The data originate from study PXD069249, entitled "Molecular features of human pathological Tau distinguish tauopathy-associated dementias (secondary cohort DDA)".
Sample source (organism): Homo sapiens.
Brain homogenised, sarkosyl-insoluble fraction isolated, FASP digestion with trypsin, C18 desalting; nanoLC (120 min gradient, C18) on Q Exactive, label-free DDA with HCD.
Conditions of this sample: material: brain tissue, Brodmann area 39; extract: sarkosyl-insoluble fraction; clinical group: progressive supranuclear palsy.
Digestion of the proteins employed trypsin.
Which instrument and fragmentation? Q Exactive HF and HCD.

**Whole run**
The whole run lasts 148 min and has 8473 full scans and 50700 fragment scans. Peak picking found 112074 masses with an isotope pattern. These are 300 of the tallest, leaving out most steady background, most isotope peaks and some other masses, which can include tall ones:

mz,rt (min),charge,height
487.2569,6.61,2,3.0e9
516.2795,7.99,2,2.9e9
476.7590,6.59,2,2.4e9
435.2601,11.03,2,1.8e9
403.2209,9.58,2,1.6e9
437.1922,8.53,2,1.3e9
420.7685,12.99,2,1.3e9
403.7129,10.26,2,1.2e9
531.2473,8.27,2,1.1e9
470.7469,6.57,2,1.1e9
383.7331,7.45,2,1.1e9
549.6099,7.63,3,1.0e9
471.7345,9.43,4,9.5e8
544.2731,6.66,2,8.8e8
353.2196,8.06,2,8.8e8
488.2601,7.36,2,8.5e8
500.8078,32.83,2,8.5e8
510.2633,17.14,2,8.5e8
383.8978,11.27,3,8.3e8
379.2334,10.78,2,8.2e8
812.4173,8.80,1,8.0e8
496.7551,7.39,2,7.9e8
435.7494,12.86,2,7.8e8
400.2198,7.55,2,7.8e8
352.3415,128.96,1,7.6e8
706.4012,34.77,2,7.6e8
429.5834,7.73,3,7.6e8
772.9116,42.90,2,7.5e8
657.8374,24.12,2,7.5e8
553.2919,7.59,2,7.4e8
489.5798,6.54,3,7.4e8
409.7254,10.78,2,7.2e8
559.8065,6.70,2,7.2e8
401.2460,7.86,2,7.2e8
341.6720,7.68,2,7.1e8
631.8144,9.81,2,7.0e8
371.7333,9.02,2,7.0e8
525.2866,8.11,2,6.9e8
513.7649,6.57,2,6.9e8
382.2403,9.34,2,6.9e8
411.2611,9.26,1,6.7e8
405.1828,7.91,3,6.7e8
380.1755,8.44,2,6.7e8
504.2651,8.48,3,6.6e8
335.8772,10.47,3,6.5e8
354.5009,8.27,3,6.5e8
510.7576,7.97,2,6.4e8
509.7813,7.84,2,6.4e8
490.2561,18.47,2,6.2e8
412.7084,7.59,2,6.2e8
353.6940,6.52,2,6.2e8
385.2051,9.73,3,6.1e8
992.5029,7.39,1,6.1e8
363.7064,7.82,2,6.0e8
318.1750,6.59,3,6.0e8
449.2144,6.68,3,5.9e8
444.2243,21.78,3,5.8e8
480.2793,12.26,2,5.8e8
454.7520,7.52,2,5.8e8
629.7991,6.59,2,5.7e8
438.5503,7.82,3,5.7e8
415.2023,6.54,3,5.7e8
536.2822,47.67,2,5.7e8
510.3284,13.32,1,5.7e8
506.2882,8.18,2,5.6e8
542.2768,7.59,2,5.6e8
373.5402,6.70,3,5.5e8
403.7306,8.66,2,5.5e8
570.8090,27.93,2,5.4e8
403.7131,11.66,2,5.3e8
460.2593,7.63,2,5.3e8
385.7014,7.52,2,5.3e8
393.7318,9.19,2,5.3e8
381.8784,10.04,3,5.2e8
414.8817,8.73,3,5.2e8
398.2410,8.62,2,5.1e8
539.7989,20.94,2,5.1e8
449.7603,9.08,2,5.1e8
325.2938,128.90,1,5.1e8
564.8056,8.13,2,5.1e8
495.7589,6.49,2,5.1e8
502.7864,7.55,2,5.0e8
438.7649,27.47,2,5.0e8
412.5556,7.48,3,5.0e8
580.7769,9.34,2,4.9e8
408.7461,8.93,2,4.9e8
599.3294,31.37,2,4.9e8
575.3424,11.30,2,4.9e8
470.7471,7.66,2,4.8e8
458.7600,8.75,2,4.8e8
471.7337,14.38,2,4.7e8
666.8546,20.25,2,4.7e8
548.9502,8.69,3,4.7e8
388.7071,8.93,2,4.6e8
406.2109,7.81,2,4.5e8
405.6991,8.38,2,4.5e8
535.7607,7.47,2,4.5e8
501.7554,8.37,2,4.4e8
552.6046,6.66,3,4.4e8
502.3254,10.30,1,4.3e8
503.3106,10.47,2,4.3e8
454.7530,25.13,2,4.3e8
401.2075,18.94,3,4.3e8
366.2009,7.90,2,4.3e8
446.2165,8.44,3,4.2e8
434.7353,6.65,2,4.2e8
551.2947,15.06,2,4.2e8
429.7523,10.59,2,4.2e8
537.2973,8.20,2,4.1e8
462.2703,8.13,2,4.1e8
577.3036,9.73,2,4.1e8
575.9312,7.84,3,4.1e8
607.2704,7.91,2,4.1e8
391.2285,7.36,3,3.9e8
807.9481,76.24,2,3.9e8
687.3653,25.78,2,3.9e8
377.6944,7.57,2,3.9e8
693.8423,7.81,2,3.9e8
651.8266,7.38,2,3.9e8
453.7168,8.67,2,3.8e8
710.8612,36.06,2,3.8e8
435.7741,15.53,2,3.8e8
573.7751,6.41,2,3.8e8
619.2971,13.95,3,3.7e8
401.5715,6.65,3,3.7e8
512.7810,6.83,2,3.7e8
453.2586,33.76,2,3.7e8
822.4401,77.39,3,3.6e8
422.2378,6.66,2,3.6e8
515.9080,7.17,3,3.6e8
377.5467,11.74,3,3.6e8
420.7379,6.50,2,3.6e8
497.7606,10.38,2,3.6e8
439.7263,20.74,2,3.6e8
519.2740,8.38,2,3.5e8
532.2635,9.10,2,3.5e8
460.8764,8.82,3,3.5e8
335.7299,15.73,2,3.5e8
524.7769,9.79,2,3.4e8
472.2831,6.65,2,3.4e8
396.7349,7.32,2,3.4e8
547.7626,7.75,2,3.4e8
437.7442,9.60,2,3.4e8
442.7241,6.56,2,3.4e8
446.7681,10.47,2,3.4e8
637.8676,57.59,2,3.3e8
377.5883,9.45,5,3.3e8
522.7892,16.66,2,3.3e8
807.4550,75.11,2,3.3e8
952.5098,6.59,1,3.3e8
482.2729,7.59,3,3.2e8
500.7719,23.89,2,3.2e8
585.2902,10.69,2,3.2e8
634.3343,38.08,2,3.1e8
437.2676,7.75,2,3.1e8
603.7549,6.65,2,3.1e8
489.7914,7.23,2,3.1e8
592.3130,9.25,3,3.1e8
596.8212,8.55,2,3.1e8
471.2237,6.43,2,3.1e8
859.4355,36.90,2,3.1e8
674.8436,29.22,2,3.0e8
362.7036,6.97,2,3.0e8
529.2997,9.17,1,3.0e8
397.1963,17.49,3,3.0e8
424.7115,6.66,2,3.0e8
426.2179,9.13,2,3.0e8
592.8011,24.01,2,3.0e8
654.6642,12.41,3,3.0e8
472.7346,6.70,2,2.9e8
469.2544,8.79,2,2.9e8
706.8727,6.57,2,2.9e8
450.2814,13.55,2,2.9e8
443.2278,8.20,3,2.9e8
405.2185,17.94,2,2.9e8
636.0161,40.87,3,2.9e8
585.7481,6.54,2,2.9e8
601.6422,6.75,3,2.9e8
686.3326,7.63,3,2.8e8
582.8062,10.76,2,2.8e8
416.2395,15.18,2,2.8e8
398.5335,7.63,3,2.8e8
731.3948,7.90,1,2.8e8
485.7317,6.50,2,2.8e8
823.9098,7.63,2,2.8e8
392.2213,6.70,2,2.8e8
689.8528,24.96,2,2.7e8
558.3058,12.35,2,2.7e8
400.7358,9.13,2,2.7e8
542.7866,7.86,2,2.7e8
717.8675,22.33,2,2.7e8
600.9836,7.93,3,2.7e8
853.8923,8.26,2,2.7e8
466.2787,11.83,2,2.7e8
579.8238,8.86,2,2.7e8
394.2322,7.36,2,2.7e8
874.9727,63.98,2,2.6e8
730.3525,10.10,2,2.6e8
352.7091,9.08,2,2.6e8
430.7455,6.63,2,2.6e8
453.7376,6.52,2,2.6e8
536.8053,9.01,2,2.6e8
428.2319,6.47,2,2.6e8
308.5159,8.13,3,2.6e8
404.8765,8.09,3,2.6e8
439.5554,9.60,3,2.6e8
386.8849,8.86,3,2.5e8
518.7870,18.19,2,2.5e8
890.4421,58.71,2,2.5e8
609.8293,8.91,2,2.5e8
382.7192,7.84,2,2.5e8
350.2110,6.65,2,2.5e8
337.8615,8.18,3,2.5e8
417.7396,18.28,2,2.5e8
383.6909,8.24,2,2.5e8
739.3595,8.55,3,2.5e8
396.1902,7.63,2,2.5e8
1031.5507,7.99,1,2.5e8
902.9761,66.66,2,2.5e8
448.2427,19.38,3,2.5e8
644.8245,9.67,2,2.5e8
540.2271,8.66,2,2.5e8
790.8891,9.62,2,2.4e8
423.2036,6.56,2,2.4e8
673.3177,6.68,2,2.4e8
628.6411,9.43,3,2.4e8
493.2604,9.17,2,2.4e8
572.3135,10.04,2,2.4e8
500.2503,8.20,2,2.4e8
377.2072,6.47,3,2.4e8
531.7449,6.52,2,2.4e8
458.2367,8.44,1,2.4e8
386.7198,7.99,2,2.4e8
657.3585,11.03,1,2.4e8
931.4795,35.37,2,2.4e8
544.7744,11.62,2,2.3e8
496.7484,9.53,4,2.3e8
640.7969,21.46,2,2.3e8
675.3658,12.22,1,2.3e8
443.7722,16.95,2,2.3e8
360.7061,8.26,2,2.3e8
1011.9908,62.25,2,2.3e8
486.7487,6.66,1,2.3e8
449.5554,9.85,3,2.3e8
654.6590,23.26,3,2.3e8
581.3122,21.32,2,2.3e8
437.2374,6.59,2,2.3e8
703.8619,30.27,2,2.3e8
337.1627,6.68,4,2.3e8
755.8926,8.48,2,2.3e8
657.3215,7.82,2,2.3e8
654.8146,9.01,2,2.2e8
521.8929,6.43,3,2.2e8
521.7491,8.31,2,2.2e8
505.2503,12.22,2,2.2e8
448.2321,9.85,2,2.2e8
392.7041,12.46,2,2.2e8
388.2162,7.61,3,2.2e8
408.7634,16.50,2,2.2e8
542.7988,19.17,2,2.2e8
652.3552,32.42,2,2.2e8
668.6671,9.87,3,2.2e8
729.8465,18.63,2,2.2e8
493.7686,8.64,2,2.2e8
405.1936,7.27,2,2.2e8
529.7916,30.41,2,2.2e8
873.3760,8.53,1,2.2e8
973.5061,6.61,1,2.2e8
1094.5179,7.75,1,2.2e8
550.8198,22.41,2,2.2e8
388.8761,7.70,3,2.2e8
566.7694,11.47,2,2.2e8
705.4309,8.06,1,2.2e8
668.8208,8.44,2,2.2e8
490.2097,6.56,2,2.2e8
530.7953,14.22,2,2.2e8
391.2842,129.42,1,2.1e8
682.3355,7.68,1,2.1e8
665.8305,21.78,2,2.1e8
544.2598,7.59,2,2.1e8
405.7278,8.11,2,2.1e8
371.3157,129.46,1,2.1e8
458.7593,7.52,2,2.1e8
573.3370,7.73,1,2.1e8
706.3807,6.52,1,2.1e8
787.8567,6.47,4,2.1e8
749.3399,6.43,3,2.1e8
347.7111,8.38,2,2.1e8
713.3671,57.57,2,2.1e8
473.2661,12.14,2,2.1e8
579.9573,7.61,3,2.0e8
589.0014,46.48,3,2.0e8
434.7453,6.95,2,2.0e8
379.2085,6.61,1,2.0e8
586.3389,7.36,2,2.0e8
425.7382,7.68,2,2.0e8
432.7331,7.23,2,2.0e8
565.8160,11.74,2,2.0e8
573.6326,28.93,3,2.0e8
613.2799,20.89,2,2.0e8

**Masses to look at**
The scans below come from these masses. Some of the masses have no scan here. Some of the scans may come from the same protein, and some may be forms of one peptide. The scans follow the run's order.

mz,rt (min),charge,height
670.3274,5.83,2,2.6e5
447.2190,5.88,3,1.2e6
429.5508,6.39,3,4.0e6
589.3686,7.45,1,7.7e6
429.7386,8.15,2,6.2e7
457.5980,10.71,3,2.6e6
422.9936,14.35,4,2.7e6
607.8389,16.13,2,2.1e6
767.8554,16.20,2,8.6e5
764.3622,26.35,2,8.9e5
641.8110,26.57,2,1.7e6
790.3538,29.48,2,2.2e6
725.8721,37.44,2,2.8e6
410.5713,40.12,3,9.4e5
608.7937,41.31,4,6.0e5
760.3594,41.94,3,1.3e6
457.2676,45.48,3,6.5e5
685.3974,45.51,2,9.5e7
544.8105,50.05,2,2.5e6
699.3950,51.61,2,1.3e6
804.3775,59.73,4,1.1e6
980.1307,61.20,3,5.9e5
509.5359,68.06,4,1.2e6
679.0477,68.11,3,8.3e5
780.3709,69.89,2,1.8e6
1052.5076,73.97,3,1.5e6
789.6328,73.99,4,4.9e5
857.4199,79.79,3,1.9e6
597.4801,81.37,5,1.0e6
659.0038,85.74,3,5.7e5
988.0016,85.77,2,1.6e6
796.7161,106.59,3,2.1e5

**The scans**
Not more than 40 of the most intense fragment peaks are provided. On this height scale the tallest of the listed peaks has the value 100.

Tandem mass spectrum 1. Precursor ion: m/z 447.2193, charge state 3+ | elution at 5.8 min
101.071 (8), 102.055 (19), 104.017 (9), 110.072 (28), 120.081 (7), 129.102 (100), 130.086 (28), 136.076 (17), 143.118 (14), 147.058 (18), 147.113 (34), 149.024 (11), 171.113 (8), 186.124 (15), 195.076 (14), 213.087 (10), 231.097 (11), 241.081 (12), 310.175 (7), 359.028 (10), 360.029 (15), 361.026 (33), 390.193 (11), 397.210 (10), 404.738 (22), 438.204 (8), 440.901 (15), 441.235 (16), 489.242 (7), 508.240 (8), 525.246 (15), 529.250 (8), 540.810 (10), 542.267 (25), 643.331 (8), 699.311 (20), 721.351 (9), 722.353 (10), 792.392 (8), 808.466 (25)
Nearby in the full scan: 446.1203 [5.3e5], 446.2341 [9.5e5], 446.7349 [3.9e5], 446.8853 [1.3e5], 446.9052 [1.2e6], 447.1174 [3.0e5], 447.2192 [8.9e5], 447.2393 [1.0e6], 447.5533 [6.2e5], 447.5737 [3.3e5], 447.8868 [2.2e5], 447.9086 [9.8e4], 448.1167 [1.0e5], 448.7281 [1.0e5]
Potential peptides:
1. QRQEVC[+71.0371]QSYK - confident, 99%
Protein: Annexin A6 (ANXA6, P08133)
Fragment matches:
y1 147.113
y2 310.175
y3 397.210
y5 699.311
b4 542.267
y1-H2O 129.102
y1-NH3 130.086
y4-NH3 508.240
b4-NH3 525.246
a1 101.071
imm. E 102.055
imm. Y 136.076

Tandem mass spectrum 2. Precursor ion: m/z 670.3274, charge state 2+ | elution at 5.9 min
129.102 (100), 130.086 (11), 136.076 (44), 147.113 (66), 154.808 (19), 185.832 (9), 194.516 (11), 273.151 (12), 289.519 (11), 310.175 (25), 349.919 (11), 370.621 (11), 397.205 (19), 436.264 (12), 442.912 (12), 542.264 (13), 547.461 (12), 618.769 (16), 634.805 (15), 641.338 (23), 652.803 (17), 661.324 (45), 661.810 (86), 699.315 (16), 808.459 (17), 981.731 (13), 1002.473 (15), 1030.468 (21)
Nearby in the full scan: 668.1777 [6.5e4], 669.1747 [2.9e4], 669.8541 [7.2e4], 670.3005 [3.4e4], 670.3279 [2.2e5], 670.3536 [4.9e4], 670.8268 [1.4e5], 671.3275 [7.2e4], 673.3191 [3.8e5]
The same neutral mass as scan 1, at another charge and at about the same time. The peaks in common include that scan's b4, y1, y2, y3 and y5.
Potential peptides:
1. QRQEVC[+71.0371]QSYK - confident, 99%
Protein: Annexin A6 (ANXA6, P08133)
Fragment matches:
y1 147.113
y2 310.175
y3 397.205
y5 699.315
b4 542.264
b5 641.338
b8 1030.468
y1-H2O 129.102
y1-NH3 130.086
a8 1002.473
precursor-H2O++ 661.324
precursor-NH3++ 661.810
imm. Y 136.076

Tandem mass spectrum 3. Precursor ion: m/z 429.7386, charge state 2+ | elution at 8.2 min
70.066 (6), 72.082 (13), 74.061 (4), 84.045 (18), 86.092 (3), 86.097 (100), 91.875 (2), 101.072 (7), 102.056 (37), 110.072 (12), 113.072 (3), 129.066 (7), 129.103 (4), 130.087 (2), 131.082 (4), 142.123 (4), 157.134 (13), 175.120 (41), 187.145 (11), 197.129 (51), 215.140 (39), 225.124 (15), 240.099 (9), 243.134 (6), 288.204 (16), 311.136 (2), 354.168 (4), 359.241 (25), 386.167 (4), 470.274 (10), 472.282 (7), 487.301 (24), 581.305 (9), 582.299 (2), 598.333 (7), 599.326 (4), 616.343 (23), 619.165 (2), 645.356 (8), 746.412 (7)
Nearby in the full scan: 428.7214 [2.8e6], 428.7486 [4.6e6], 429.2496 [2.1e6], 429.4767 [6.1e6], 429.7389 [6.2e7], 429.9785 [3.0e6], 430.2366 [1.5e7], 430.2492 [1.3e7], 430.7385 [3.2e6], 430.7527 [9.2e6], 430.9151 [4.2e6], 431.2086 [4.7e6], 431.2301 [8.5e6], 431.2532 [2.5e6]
Potential peptides:
1. ELEQAIR - confident, 99%
Protein: Protein kinase C and casein kinase substrate in neurons protein 1 (PACSIN1, Q9BY11)
Fragment matches:
y1 175.120
y2 288.204
y3 359.241
y4 487.301
y5 616.343
b2 243.134
y4-NH3 470.274
y5-H2O 598.333
b2-H2O 225.124
b3-H2O 354.168
a1 102.056
a2 215.140
imm. E-H2O 84.045
imm. L/I 86.097
imm. Q 101.072

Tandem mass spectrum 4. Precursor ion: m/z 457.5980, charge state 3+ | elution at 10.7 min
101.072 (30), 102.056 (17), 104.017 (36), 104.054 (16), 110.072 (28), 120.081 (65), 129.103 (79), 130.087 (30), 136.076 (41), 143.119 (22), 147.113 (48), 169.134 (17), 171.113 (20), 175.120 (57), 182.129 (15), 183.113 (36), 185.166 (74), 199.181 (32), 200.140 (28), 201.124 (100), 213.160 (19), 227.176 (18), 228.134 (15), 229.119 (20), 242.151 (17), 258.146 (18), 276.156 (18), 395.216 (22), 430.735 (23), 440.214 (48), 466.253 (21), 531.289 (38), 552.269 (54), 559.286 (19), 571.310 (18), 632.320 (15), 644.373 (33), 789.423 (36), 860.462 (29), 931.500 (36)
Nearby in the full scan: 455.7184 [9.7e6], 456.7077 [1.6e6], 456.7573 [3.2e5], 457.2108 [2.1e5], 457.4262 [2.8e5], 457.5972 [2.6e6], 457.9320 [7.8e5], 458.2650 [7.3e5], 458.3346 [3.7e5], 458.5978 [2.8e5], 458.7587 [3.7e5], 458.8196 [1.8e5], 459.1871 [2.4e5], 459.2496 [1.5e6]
Potential peptides:
1. VIQVAAGSS[+27.9949]NLKR - doubtful, 20%
2. VIQVAAGS[+27.9949]SNLKR - doubtful, 20%
Protein: Aldehyde dehydrogenase, mitochondrial (ALDH2, P05091), if the peptide is right
Fragment matches, taking the likeliest candidate:
y1 175.120
y7 789.423
y7++ 395.216
y8 860.462
y8++ 430.735
y9 931.500
y9++ 466.253
b2 213.160
y3-NH3++ 200.140
y11-NH3++ 571.310
a2 185.166
int(VAA) 242.151
imm. Q 101.072

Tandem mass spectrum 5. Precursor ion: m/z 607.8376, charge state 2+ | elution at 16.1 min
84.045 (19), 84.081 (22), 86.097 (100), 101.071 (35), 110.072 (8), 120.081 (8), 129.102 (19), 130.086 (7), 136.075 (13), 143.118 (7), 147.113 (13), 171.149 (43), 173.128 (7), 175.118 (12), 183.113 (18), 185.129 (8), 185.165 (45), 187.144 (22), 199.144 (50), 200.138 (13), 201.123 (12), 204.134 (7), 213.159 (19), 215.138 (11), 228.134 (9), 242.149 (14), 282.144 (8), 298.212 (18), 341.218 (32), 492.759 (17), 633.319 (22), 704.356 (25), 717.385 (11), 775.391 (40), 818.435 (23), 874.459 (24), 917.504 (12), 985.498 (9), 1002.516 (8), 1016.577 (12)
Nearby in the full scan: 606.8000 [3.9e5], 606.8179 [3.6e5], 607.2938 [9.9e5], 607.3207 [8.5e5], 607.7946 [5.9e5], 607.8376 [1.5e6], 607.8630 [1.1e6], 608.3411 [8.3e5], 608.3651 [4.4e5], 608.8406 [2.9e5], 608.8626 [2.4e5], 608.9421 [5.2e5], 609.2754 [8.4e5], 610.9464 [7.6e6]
Potential peptides:
1. VIQVAAGSS[+27.9949]NLK - tentative, 45%
2. VIQVAAGS[+27.9949]SNLK - tentative, 40%
Protein: Aldehyde dehydrogenase, mitochondrial (ALDH2, P05091)
Fragment matches, taking the likeliest candidate:
y1 147.113
y6 633.319
y7 704.356
y8 775.391
y9 874.459
y10 1002.516
b2 213.159
b3 341.218
y1-H2O 129.102
y1-NH3 130.086
y10-NH3 985.498
y10-H2O++ 492.759
a2 185.165
int(QV-CO) 200.138
int(QV) 228.134
int(IQ) 242.149
imm. Q-NH3 84.045
imm. K-NH3 84.081
imm. L/I 86.097
imm. Q 101.071

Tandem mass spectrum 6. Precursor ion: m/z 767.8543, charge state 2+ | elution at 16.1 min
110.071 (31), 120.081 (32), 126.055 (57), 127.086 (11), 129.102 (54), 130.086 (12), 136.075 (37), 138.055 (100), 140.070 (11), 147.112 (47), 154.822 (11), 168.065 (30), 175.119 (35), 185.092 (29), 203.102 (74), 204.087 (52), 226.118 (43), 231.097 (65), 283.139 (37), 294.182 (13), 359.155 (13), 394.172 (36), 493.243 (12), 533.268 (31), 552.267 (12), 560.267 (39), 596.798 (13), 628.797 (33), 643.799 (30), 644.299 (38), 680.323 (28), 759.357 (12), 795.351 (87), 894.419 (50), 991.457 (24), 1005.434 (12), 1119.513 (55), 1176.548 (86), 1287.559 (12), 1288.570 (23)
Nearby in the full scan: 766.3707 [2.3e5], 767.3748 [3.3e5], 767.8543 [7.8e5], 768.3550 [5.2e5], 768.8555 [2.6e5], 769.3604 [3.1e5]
Potential peptides:
1. TEQGPQVDET[+27.9949]QFK - fairly confident, 85%
Protein: Aldehyde dehydrogenase, mitochondrial (ALDH2, P05091)
Fragment matches:
y1 147.112
y2 294.182
y5 680.323
y6 795.351
y7 894.419
y9++ 560.267
y10 1176.548
b2 231.097
b3 359.155
y1-H2O 129.102
y1-NH3 130.086
y4-H2O 533.268
y11-H2O++ 643.799
y11-NH3++ 644.299
a2 203.102
int(PQ) 226.118
int(QGP) 283.139
imm. F 120.081

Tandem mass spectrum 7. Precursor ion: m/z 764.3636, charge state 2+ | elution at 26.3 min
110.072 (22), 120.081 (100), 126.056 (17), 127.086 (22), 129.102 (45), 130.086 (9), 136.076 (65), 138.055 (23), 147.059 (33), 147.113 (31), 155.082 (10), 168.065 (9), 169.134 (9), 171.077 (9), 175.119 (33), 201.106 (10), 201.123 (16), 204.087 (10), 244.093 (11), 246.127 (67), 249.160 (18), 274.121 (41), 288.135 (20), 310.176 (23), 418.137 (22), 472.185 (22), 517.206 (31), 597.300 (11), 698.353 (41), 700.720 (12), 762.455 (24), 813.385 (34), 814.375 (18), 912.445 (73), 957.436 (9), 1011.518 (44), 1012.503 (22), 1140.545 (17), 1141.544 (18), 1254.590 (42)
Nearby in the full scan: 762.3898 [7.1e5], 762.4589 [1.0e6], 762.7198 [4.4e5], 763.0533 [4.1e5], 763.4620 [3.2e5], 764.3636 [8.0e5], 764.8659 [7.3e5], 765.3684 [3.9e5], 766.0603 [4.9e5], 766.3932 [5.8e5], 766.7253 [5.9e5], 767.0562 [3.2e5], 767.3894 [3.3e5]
Potential peptides:
1. VC[+71.0371]NEVVDTC[+71.0371]LYK - confident, 99%
Protein: Protein phosphatase 1A (PPM1A, P35813)
Fragment matches:
y1 147.113
y2 310.176
y4 597.300
y5 698.353
y6 813.385
y7 912.445
y8 1011.518
y9 1140.545
y10 1254.590
b2 274.121
b4 517.206
y1-H2O 129.102
y1-NH3 130.086
a2 246.127
int(NE) 244.093
int(C[+71.0371]L) 288.135
int(C[+71.0371]NE) 418.137
imm. Y 136.076
y9 M+1 1141.544

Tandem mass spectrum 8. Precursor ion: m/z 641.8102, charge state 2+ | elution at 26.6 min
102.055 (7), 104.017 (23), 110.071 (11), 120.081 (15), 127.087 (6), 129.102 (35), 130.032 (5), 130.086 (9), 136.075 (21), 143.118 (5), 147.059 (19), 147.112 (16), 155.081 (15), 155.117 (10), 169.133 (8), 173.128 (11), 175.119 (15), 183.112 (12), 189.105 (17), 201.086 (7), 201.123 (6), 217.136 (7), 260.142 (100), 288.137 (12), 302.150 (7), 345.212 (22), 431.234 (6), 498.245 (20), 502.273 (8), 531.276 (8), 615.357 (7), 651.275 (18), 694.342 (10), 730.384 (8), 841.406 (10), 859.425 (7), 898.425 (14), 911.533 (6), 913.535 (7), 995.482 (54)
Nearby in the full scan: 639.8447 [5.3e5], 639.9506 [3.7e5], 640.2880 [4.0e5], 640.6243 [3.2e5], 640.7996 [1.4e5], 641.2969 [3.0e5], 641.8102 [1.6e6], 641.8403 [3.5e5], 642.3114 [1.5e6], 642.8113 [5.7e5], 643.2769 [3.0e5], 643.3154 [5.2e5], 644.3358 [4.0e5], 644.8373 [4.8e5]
Potential peptides:
1. C[+71.0371]LPGFYGEPTK - confident, 99%
Protein: Laminin subunit alpha-2 (LAMA2, P24043)
Fragment matches:
y1 147.112
y3 345.212
y5 531.276
y6 694.342
y7 841.406
y8 898.425
y9 995.482
y9++ 498.245
b2 288.137
y1-H2O 129.102
y1-NH3 130.086
a1 147.059
a2 260.142
int(PG-CO) 127.087
int(PG) 155.081
int(PGF) 302.150
int(PGFYGE) 651.275
imm. E 102.055
imm. F 120.081
imm. Y 136.075

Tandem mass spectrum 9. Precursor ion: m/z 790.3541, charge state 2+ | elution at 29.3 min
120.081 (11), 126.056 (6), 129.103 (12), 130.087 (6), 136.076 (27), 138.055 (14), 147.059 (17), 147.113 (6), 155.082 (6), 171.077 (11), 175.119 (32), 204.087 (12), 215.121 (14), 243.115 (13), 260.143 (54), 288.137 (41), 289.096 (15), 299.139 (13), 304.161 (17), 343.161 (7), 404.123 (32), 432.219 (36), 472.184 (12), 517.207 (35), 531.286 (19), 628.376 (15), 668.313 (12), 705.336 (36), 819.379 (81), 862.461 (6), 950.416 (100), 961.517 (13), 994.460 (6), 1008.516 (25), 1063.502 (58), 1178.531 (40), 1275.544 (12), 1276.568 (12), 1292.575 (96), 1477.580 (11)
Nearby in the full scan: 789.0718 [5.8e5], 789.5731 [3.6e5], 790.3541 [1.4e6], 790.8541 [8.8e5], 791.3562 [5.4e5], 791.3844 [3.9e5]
Potential peptides:
1. LC[+71.0371]NDLMNC[+71.0371]VQER - confident, 99%
Protein: Protein kinase C and casein kinase substrate in neurons protein 1 (PACSIN1, Q9BY11)
Fragment matches:
y1 175.119
y2 304.161
y3 432.219
y4 531.286
y5 705.336
y6 819.379
y7 950.416
y8 1063.502
y9 1178.531
y10 1292.575
b2 288.137
b4 517.207
y10-NH3 1275.544
a2 260.143
int(C[+71.0371]N) 289.096
int(NDL) 343.161
int(C[+71.0371]ND) 404.123

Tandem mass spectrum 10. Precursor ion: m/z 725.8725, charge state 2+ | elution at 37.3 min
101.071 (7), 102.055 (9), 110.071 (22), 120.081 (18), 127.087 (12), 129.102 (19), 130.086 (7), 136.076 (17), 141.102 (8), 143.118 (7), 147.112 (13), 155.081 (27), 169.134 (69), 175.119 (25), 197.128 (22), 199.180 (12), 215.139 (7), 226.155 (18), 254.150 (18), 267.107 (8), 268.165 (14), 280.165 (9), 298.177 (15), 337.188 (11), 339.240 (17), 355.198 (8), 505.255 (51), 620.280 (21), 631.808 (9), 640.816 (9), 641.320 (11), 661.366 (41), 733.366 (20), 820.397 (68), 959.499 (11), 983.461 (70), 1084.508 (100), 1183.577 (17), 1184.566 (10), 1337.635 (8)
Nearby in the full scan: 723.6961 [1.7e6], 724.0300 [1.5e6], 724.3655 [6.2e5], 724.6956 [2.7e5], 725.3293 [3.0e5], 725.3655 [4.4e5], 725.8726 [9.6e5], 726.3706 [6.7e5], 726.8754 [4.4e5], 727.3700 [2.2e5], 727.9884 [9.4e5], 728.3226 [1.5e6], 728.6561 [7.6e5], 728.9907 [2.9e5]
Potential peptides:
1. IGPVTYSIDGC[+71.0371]VR - confident, 99%
Protein: Laminin subunit alpha-2 (LAMA2, P24043)
Fragment matches:
y1 175.119
y4 505.255
y5 620.280
y6 733.366
y7 820.397
y8 983.461
y9 1084.508
y10 1183.577
y11++ 640.816
b3 268.165
y11-H2O++ 631.808
a2 143.118
int(GP-CO) 127.087
int(GP) 155.081
int(PV-CO) 169.134
int(PV) 197.128
int(GPV) 254.150
int(PVT-H2O) 280.165
int(PVT) 298.177
int(GPVT) 355.198
imm. Y 136.076
y11++ M+1 641.320

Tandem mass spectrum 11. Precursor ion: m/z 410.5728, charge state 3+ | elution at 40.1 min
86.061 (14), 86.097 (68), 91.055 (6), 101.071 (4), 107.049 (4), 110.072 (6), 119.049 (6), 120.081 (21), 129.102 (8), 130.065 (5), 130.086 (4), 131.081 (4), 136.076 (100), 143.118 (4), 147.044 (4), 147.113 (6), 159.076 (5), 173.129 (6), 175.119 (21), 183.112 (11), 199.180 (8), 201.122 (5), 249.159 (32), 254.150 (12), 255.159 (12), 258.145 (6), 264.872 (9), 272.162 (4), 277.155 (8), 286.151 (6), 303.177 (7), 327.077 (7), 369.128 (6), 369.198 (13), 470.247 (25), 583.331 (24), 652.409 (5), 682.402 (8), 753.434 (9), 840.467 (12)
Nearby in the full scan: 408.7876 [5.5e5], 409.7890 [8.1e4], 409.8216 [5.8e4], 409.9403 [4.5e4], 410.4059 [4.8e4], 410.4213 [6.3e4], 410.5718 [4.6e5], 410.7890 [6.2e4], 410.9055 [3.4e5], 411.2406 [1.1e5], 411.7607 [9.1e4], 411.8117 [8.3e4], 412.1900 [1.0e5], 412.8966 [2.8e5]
Potential peptides:
1. YLLSAVLTGHR - confident, 99%
Protein: EMILIN-1 (EMILIN1, Q9Y6C2)
Fragment matches:
y1 175.119
y3 369.198
y4 470.247
y5 583.331
y6 682.402
y7 753.434
y8 840.467
b2 277.155
a2 249.159
int(SA-CO) 131.081
int(SA) 159.076
int(LS-CO) 173.129
int(LS-H2O) 183.112
int(LS) 201.122
int(LSA-H2O) 254.150
int(SAV) 258.145
int(LSA) 272.162
imm. L/I 86.097
imm. H 110.072
imm. Y 136.076

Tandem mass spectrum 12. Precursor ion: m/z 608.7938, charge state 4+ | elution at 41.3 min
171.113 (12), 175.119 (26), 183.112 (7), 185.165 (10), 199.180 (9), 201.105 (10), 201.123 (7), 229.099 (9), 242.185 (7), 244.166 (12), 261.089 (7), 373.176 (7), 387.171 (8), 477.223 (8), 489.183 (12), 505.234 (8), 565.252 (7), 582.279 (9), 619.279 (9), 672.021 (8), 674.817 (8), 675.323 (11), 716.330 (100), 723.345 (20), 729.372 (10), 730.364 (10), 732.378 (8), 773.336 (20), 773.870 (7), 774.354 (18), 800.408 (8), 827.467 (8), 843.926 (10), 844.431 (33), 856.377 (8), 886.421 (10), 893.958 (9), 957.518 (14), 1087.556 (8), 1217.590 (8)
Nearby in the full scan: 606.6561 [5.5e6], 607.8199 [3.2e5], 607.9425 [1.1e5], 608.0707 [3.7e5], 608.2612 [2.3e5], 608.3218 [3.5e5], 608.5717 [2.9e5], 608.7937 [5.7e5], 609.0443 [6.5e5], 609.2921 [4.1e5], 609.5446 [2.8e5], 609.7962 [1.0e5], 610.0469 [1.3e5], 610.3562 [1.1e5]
Potential peptides:
1. IC[+71.0371]ANHYITPMMELKPNAGSDR - confident, 99%
Protein: Ran-specific GTPase-activating protein (RANBP1, P43487)
Fragment matches:
y1 175.119
y5 505.234
y6 619.279
y7 716.330
y8 844.431
y11 1217.590
y12++ 674.817
y13++ 723.345
y14++ 773.870
b6 773.336
b6++ 387.171
b7 886.421
int(PM-CO) 201.105
int(PM) 229.099
int(LK) 242.185
int(ME) 261.089
int(PMME) 489.183
int(PMMELK) 730.364
y12++ M+1 675.323

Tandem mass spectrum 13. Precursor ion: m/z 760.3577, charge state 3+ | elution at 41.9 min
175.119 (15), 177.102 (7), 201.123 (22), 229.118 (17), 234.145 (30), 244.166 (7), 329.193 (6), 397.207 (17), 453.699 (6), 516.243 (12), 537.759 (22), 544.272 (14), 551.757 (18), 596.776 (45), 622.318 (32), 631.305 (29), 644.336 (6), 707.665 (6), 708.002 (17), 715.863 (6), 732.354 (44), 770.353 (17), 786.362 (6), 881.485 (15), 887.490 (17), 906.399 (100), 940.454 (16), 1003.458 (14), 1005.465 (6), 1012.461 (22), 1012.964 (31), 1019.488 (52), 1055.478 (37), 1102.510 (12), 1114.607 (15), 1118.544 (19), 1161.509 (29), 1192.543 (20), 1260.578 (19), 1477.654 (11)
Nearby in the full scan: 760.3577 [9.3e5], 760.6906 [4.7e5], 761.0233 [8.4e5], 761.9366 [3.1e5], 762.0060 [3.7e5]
Potential peptides:
1. TGPPSYAKDDEVIC[+71.0371]TSFYSK - confident, 99%
Protein: Laminin subunit alpha-2 (LAMA2, P24043)
Fragment matches:
y2 234.145
y3 397.207
y4 544.272
y5 631.305
y6 732.354
y7 906.399
y7++ 453.699
y8 1019.488
y9 1118.544
y12 1477.654
y17++ 1012.461
y18+++ 707.665
b11 1161.509
b12 1260.578
y17-H2O++ 1003.458
int(EV-CO) 201.123
int(EV) 229.118
int(EVIC[+71.0371]) 516.243
int(PPSYAK) 644.336
y17++ M+1 1012.964

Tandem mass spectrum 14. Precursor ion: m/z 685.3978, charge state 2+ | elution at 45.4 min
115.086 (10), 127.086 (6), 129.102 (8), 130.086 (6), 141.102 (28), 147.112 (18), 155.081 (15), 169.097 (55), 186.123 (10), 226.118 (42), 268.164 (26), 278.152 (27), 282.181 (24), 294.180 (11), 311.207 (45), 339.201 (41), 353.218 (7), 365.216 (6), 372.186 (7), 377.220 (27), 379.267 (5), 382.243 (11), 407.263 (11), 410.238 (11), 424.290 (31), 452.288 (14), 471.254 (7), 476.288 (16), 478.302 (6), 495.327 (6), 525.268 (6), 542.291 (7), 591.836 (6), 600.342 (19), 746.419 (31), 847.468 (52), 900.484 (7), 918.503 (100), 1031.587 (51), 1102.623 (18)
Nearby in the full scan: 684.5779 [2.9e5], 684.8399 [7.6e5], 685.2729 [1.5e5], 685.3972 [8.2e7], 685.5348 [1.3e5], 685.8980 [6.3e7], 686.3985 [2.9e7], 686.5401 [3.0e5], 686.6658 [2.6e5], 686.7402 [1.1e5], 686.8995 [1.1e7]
Potential peptides:
1. LGPALATGNVVVMK - confident, 99%
Protein: Aldehyde dehydrogenase, mitochondrial (ALDH2, P05091)
Fragment matches:
y1 147.112
y2 278.152
y3 377.220
y4 476.288
y7 746.419
y8 847.468
y9 918.503
y10 1031.587
y11 1102.623
y12++ 600.342
b3 268.164
b4 339.201
b5 452.288
y1-H2O 129.102
y1-NH3 130.086
a4 311.207
a5 424.290
int(GP-CO) 127.086
int(PA-CO) 141.102
int(GP) 155.081
int(PA) 169.097
int(GPA) 226.118
int(PAL) 282.181
int(PALA) 353.218
int(TGNV) 372.186

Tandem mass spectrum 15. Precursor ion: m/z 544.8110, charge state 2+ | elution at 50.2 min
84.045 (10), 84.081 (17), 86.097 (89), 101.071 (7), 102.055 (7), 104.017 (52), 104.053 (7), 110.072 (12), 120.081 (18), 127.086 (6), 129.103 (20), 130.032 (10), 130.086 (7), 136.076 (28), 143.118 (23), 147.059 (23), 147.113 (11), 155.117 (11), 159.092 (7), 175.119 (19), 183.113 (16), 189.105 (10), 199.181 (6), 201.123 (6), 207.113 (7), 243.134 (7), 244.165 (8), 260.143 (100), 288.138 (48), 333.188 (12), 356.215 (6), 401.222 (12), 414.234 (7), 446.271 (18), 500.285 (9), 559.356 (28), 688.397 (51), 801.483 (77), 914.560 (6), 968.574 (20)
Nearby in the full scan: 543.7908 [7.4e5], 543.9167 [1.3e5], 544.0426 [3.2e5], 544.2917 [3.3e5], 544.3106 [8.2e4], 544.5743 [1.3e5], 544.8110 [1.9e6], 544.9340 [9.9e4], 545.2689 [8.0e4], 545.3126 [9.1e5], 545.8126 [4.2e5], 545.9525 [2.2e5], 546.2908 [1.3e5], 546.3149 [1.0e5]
Potential peptides:
1. C[+71.0371]LIEILASR - confident, 99%
Protein: Annexin A6 (ANXA6, P08133) (or a close relative)
Fragment matches:
y1 175.119
y3 333.188
y4 446.271
y5 559.356
y6 688.397
y7 801.483
y8 914.560
b2 288.138
b3 401.222
a1 147.059
a2 260.143
int(IE) 243.134
int(LIE) 356.215
imm. E-H2O 84.045
imm. L/I 86.097
imm. E 102.055

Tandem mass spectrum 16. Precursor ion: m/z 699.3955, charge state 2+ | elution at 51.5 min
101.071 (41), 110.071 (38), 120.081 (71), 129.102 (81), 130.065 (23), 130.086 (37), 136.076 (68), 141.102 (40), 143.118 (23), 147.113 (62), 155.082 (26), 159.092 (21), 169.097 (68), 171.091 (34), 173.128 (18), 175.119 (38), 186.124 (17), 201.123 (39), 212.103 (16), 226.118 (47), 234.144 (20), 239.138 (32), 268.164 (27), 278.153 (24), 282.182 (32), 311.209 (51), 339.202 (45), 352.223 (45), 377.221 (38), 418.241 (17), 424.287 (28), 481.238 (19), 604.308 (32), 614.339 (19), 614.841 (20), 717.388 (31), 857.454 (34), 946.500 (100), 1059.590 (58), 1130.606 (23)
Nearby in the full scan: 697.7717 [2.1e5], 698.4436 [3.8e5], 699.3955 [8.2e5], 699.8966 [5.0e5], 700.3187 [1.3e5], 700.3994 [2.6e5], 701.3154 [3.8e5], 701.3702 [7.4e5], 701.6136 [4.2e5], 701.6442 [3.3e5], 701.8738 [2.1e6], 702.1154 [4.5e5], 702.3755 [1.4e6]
Relative to scan 14, this peptide measures about 28.00 Da heavier. Recurring here: scan 14's b3, b4, y1, y2 and y3. Moved by the same mass, divided by the ion's charge: that scan's y9 to 946.500, y10 to 1059.590, y12++ to 614.339.
Potential peptides:
1. LGPALAT[+27.9949]GNVVVMK - leaning, 75%
Protein: Aldehyde dehydrogenase, mitochondrial (ALDH2, P05091), if the peptide is right
Fragment matches:
y1 147.113
y2 278.153
y3 377.221
y9 946.500
y10 1059.590
y12++ 614.339
b3 268.164
b4 339.202
y1-H2O 129.102
y1-NH3 130.086
y8-H2O 857.454
a2 143.118
a4 311.209
int(GPA) 226.118
int(PAL) 282.182
y12++ M+1 614.841

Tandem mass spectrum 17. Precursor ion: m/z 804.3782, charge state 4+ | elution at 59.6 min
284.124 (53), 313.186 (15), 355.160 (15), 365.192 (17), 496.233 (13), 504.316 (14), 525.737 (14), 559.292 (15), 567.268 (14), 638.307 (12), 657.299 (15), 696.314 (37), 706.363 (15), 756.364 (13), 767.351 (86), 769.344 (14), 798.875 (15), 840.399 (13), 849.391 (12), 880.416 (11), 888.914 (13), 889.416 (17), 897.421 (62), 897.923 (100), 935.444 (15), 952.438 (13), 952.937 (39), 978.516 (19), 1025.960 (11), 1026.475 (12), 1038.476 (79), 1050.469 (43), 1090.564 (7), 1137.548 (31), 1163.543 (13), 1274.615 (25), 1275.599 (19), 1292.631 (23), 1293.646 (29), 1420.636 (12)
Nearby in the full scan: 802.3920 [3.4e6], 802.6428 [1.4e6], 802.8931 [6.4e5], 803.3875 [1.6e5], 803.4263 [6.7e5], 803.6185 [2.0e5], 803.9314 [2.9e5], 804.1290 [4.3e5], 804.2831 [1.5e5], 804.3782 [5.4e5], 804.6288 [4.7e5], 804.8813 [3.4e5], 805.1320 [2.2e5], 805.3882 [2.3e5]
Potential peptides:
1. NLHMAEAPADLEQPTSSFHVGTC[+71.0371]FANAQR picked at isotope +1 - confident, 99%
Protein: Laminin subunit alpha-2 (LAMA2, P24043)
Fragment matches:
y5 559.292
y6 706.363
y7 880.416
y9 1038.476
y10 1137.548
y11 1274.615
y16++ 897.421
y18++ 1025.960
b3 365.192
b4 496.233
b5 567.268
b6 696.314
b7 767.351
b9 935.444
b10 1050.469
b10++ 525.737
b11 1163.543
b13 1420.636
y15-NH3++ 840.399
y16-NH3++ 888.914
y17-H2O++ 952.438
y17-NH3++ 952.937
int(PAD) 284.124
int(EQP) 355.160
int(PTSSFH) 657.299
y16-NH3++ M+1 889.416
y16++ M+1 897.923

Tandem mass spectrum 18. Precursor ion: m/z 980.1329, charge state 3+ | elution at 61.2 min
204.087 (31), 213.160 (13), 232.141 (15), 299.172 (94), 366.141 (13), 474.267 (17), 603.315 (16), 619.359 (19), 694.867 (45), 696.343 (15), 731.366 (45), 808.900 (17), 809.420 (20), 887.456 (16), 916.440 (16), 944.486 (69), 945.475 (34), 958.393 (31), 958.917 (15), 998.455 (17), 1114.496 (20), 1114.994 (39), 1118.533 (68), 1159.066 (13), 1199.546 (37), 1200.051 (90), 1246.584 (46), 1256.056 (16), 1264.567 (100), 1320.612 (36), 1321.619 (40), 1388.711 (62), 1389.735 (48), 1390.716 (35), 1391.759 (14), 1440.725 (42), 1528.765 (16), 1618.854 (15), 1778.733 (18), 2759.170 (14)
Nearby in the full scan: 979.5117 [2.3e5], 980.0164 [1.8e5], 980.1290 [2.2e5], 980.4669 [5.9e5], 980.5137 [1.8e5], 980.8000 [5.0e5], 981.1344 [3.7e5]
Potential peptides:
1. LGQLEGLLQAHGDEGC[+71.0371]GAC[+71.0371]GGVQEELGR - fairly confident, 90%
Protein: EMILIN-1 (EMILIN1, Q9Y6C2)
Fragment matches:
y2 232.141
y4 474.267
y5 603.315
y6 731.366
y8 887.456
y9 944.486
y10 1118.533
y12 1246.584
y17 1778.733
y18++ 958.393
y21++ 1114.496
y23++ 1199.546
y25++ 1320.612
b3 299.172
y21++ M+1 1114.994
y23++ M+1 1200.051

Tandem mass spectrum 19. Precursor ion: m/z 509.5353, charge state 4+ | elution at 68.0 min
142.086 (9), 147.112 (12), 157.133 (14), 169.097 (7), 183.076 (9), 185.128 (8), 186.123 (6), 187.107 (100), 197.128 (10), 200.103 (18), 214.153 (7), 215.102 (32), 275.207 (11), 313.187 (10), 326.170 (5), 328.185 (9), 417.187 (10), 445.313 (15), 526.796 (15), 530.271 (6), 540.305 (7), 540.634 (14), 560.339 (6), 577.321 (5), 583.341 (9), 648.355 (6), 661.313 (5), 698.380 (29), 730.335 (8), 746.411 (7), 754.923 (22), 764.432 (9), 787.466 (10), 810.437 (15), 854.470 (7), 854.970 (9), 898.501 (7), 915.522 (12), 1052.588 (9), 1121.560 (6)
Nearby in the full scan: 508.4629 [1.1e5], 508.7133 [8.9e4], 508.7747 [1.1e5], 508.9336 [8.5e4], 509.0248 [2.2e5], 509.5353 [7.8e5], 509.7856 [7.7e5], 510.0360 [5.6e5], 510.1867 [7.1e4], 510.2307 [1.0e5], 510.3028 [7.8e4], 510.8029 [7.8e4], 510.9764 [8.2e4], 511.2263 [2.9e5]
Potential peptides:
1. DVLAQITELHQNLDGLKK - confident, 99%
Protein: Laminin subunit alpha-2 (LAMA2, P24043)
Fragment matches:
y1 147.112
y2 275.207
y4 445.313
y5 560.339
y7 787.466
y8 915.522
y9 1052.588
y9++ 526.796
y10++ 583.341
y12++ 698.380
y13++ 754.923
y15++ 854.470
b2 215.102
b3 328.185
y8-NH3 898.501
y13-NH3++ 746.411
y14-NH3++ 810.437
a2 187.107
int(LA-CO) 157.133
int(LA) 185.128
int(AQ) 200.103
int(LAQ) 313.187
y15++ M+1 854.970

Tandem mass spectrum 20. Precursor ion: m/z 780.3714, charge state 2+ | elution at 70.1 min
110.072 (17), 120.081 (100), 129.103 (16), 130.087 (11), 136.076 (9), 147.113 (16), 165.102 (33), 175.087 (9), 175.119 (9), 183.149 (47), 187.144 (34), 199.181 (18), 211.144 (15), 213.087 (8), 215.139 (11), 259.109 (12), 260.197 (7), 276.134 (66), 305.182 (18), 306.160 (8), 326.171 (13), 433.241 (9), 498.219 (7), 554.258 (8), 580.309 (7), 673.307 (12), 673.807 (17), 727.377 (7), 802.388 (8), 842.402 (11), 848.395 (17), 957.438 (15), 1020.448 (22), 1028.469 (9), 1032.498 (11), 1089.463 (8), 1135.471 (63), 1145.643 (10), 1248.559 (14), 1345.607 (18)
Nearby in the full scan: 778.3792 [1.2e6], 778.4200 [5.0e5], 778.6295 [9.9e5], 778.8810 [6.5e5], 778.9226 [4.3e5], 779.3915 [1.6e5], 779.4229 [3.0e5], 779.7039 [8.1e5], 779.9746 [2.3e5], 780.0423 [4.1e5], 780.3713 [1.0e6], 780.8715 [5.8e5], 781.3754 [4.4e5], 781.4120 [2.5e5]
Potential peptides:
1. TIPIDGDFFS[+27.9949]YTR - tentative, 60%
2. TIPIDGDFFSYT[+27.9949]R - doubtful, 25%
Protein: Aldehyde dehydrogenase, mitochondrial (ALDH2, P05091)
Fragment matches, taking the likeliest candidate:
y1 175.119
y4 554.258
y6 848.395
y8 1020.448
y9 1135.471
y10 1248.559
y11 1345.607
y11++ 673.307
b2 215.139
a2 187.144
int(IP-CO) 183.149
int(IP) 211.144
int(PID) 326.171
int(PIDGD) 498.219
imm. F 120.081
imm. Y 136.076
y11++ M+1 673.807

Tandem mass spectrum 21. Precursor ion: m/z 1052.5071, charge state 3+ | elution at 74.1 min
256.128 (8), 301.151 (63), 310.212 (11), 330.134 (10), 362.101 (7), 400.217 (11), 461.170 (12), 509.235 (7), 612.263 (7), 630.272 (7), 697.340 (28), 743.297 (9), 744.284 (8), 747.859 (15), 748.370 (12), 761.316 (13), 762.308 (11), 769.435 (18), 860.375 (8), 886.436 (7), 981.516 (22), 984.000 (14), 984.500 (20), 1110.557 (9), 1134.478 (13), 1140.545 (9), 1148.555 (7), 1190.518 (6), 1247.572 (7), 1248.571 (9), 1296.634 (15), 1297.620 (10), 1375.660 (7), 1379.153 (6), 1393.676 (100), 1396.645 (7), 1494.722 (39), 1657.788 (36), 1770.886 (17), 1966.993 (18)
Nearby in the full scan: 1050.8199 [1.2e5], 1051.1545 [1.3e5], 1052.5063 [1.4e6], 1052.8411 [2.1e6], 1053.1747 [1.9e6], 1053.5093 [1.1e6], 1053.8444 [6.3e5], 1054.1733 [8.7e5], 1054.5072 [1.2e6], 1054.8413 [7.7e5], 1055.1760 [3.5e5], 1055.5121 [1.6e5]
Potential peptides:
1. SNVVDDMVQSNPVLYTPGEEPDHC[+71.0371]VVIK - confident, 99%
Protein: Inositol-3-phosphate synthase 1 (ISYNA1, Q9NPH2)
Fragment matches:
y6 769.435
y8 981.516
y9 1110.557
y11 1296.634
y12 1393.676
y12++ 697.340
y13 1494.722
y13++ 747.859
y14 1657.788
y15 1770.886
y17 1966.993
y17++ 984.000
y20++ 1148.555
b3 301.151
b4 400.217
b6 630.272
b7 761.316
b8 860.375
y12-H2O 1375.660
b6-H2O 612.263
b7-H2O 743.297
b7-NH3 744.284
int(TPG) 256.128
int(PVL) 310.212
int(DDM) 362.101
int(VDDM) 461.170
y17++ M+1 984.500

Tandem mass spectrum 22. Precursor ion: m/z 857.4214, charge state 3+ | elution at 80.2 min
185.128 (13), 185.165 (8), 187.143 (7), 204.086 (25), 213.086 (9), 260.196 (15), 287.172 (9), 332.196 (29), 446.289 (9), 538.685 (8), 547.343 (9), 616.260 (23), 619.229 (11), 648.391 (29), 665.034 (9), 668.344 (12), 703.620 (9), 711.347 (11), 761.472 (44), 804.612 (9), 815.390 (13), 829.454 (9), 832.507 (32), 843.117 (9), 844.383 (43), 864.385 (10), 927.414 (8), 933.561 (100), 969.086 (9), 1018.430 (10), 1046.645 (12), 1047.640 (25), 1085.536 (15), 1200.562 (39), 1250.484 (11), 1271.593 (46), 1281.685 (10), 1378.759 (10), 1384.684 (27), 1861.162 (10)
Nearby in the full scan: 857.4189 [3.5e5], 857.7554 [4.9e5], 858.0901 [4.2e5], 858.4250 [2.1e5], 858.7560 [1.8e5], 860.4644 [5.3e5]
Potential peptides:
1. TFHETLDC[+71.0371]C[+71.0371]GSSTLTALTTSVLK - confident, 99%
Protein: CD81 antigen (CD81, P60033)
Fragment matches:
y2 260.196
y4 446.289
y5 547.343
y6 648.391
y7 761.472
y8 832.507
y9 933.561
y10 1046.645
y14 1378.759
b5 616.260
b7 844.383
b8 1018.430
b6-H2O 711.347
int(AL) 185.128

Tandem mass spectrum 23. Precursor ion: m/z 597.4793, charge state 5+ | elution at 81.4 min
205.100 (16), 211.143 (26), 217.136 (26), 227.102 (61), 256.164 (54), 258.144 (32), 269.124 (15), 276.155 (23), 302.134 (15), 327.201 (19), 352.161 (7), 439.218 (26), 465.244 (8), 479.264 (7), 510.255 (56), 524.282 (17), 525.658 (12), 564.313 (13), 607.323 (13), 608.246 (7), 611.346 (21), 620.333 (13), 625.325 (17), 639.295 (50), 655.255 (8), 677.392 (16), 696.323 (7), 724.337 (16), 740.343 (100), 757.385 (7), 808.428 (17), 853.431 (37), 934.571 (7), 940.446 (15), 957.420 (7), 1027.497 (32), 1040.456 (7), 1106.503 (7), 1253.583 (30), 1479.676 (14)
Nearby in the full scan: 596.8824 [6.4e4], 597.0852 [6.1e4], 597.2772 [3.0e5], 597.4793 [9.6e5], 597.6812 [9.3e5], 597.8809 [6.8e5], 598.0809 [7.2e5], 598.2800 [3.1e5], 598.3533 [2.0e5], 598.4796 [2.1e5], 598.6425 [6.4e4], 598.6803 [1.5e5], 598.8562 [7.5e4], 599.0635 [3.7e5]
Potential peptides: not identified

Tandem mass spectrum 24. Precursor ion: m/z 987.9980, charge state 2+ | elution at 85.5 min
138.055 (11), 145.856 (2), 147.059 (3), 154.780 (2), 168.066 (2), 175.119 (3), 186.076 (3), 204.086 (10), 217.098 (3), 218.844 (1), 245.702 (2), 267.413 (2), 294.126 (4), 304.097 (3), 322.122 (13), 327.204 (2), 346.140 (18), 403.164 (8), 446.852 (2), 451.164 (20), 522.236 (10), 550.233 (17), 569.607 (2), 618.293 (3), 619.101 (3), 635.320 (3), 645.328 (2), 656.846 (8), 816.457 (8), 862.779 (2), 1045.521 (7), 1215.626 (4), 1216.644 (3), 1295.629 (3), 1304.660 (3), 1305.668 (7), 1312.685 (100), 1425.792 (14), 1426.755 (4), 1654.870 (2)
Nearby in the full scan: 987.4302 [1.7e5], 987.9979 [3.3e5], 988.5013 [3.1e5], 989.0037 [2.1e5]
Potential peptides:
1. FC[+71.0371]EVIPGLNDTAENLLR - confident, 99%
Protein: Inositol-3-phosphate synthase 1 (ISYNA1, Q9NPH2)
Fragment matches:
y1 175.119
y7 816.457
y9 1045.521
y11 1215.626
y12 1312.685
y12++ 656.846
b2 322.122
b3 451.164
b4 550.233
a2 294.126
a4 522.236
int(C[+71.0371]E) 304.097
int(C[+71.0371]EV) 403.164

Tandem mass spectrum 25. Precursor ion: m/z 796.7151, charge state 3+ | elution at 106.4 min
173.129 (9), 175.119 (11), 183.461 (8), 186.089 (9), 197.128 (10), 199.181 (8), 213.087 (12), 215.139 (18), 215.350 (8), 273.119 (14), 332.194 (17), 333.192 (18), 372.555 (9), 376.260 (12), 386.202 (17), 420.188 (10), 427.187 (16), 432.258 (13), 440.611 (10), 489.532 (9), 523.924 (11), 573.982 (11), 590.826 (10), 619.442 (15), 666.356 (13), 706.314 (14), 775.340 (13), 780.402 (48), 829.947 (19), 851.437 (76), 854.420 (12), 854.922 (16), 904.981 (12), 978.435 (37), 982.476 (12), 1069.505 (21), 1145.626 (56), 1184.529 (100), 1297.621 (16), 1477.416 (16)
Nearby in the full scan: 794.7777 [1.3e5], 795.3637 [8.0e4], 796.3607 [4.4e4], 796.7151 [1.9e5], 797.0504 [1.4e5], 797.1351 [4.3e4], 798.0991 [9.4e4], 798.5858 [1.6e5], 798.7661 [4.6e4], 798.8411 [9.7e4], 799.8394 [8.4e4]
Potential peptides:
1. LC[+71.0371]DFGVSGQLIDSMANSFVGTR - confident, 99%
Protein: Dual specificity mitogen-activated protein kinase kinase 1 (MAP2K1, Q02750) (or a close relative)
Fragment matches:
y1 175.119
y3 333.192
y4 432.258
y6 666.356
y7 780.402
y8 851.437
y9 982.476
y10 1069.505
y11 1184.529
y12 1297.621
b6 706.314
b9 978.435
b7-H2O 775.340
int(GQ) 186.089
int(SGQ) 273.119
int(SGQL) 386.202
int(ANSF) 420.188

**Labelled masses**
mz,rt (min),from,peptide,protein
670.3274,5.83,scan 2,QRQEVC[+71.0371]QSYK,ANXA6
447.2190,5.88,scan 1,QRQEVC[+71.0371]QSYK,ANXA6
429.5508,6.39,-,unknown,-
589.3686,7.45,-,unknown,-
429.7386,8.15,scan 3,ELEQAIR,PACSIN1
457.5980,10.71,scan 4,VIQVAAGSS[+27.9949]NLKR (only a guess),"ALDH2, if the peptide is right"
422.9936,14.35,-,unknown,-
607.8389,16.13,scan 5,VIQVAAGSS[+27.9949]NLK (site uncertain),ALDH2
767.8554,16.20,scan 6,TEQGPQVDET[+27.9949]QFK,ALDH2
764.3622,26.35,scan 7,VC[+71.0371]NEVVDTC[+71.0371]LYK,PPM1A
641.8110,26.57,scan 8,C[+71.0371]LPGFYGEPTK,LAMA2
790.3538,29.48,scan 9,LC[+71.0371]NDLMNC[+71.0371]VQER,PACSIN1
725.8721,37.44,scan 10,IGPVTYSIDGC[+71.0371]VR,LAMA2
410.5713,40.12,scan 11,YLLSAVLTGHR,EMILIN1
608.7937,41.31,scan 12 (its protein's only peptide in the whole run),IC[+71.0371]ANHYITPMMELKPNAGSDR,RANBP1 (rests on one peptide)
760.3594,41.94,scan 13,TGPPSYAKDDEVIC[+71.0371]TSFYSK,LAMA2
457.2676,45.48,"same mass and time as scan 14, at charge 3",LGPALATGNVVVMK,ALDH2
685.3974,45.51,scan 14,LGPALATGNVVVMK,ALDH2
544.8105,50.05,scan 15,C[+71.0371]LIEILASR,ANXA6 (or a close relative)
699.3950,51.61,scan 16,LGPALAT[+27.9949]GNVVVMK (uncertain),"ALDH2, if the peptide is right"
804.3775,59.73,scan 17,NLHMAEAPADLEQPTSSFHVGTC[+71.0371]FANAQR picked at isotope +1,LAMA2
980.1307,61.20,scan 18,LGQLEGLLQAHGDEGC[+71.0371]GAC[+71.0371]GGVQEELGR,EMILIN1
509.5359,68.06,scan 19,DVLAQITELHQNLDGLKK,LAMA2
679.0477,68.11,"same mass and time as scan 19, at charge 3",DVLAQITELHQNLDGLKK,LAMA2
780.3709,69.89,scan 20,TIPIDGDFFS[+27.9949]YTR (site uncertain),ALDH2
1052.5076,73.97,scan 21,SNVVDDMVQSNPVLYTPGEEPDHC[+71.0371]VVIK,ISYNA1
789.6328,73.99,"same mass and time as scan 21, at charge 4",SNVVDDMVQSNPVLYTPGEEPDHC[+71.0371]VVIK,ISYNA1
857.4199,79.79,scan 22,TFHETLDC[+71.0371]C[+71.0371]GSSTLTALTTSVLK,CD81
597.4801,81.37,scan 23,unknown,-
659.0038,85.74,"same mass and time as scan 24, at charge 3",FC[+71.0371]EVIPGLNDTAENLLR,ISYNA1
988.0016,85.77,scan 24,FC[+71.0371]EVIPGLNDTAENLLR,ISYNA1
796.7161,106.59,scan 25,LC[+71.0371]DFGVSGQLIDSMANSFVGTR,MAP2K1 (or a close relative)

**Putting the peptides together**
- Scans 1, 2 and 15: 2 peptides of Annexin A6 (ANXA6, P08133). These scans cover residues 54-63 and 114-122 of its 673 residues. 1 of the peptides could also come from a close relative.
- Scans 3 and 9: 2 peptides of Protein kinase C and casein kinase substrate in neurons protein 1 (PACSIN1, Q9BY11). These scans cover residues 38-49 and 270-276 of its 444 residues.
- Scans 5, 6, 14 and 20: 4 peptides of Aldehyde dehydrogenase, mitochondrial (ALDH2, P05091). These scans cover residues 160-172, 196-209, 269-280 and 356-368 of its 517 residues. Scans 4 and 16 may belong here too.
- Scans 8, 10, 13, 17 and 19: 5 peptides of Laminin subunit alpha-2 (LAMA2, P24043). These scans cover residues 186-205, 788-798, 2050-2067 and 2899-2940 of its 3122 residues.
- Scans 11 and 18: 2 peptides of EMILIN-1 (EMILIN1, Q9Y6C2). These scans cover residues 567-594 and 915-925 of its 1016 residues.
- Scans 21 and 24: 2 peptides of Inositol-3-phosphate synthase 1 (ISYNA1, Q9NPH2). These scans cover residues 234-250 and 357-384 of its 558 residues.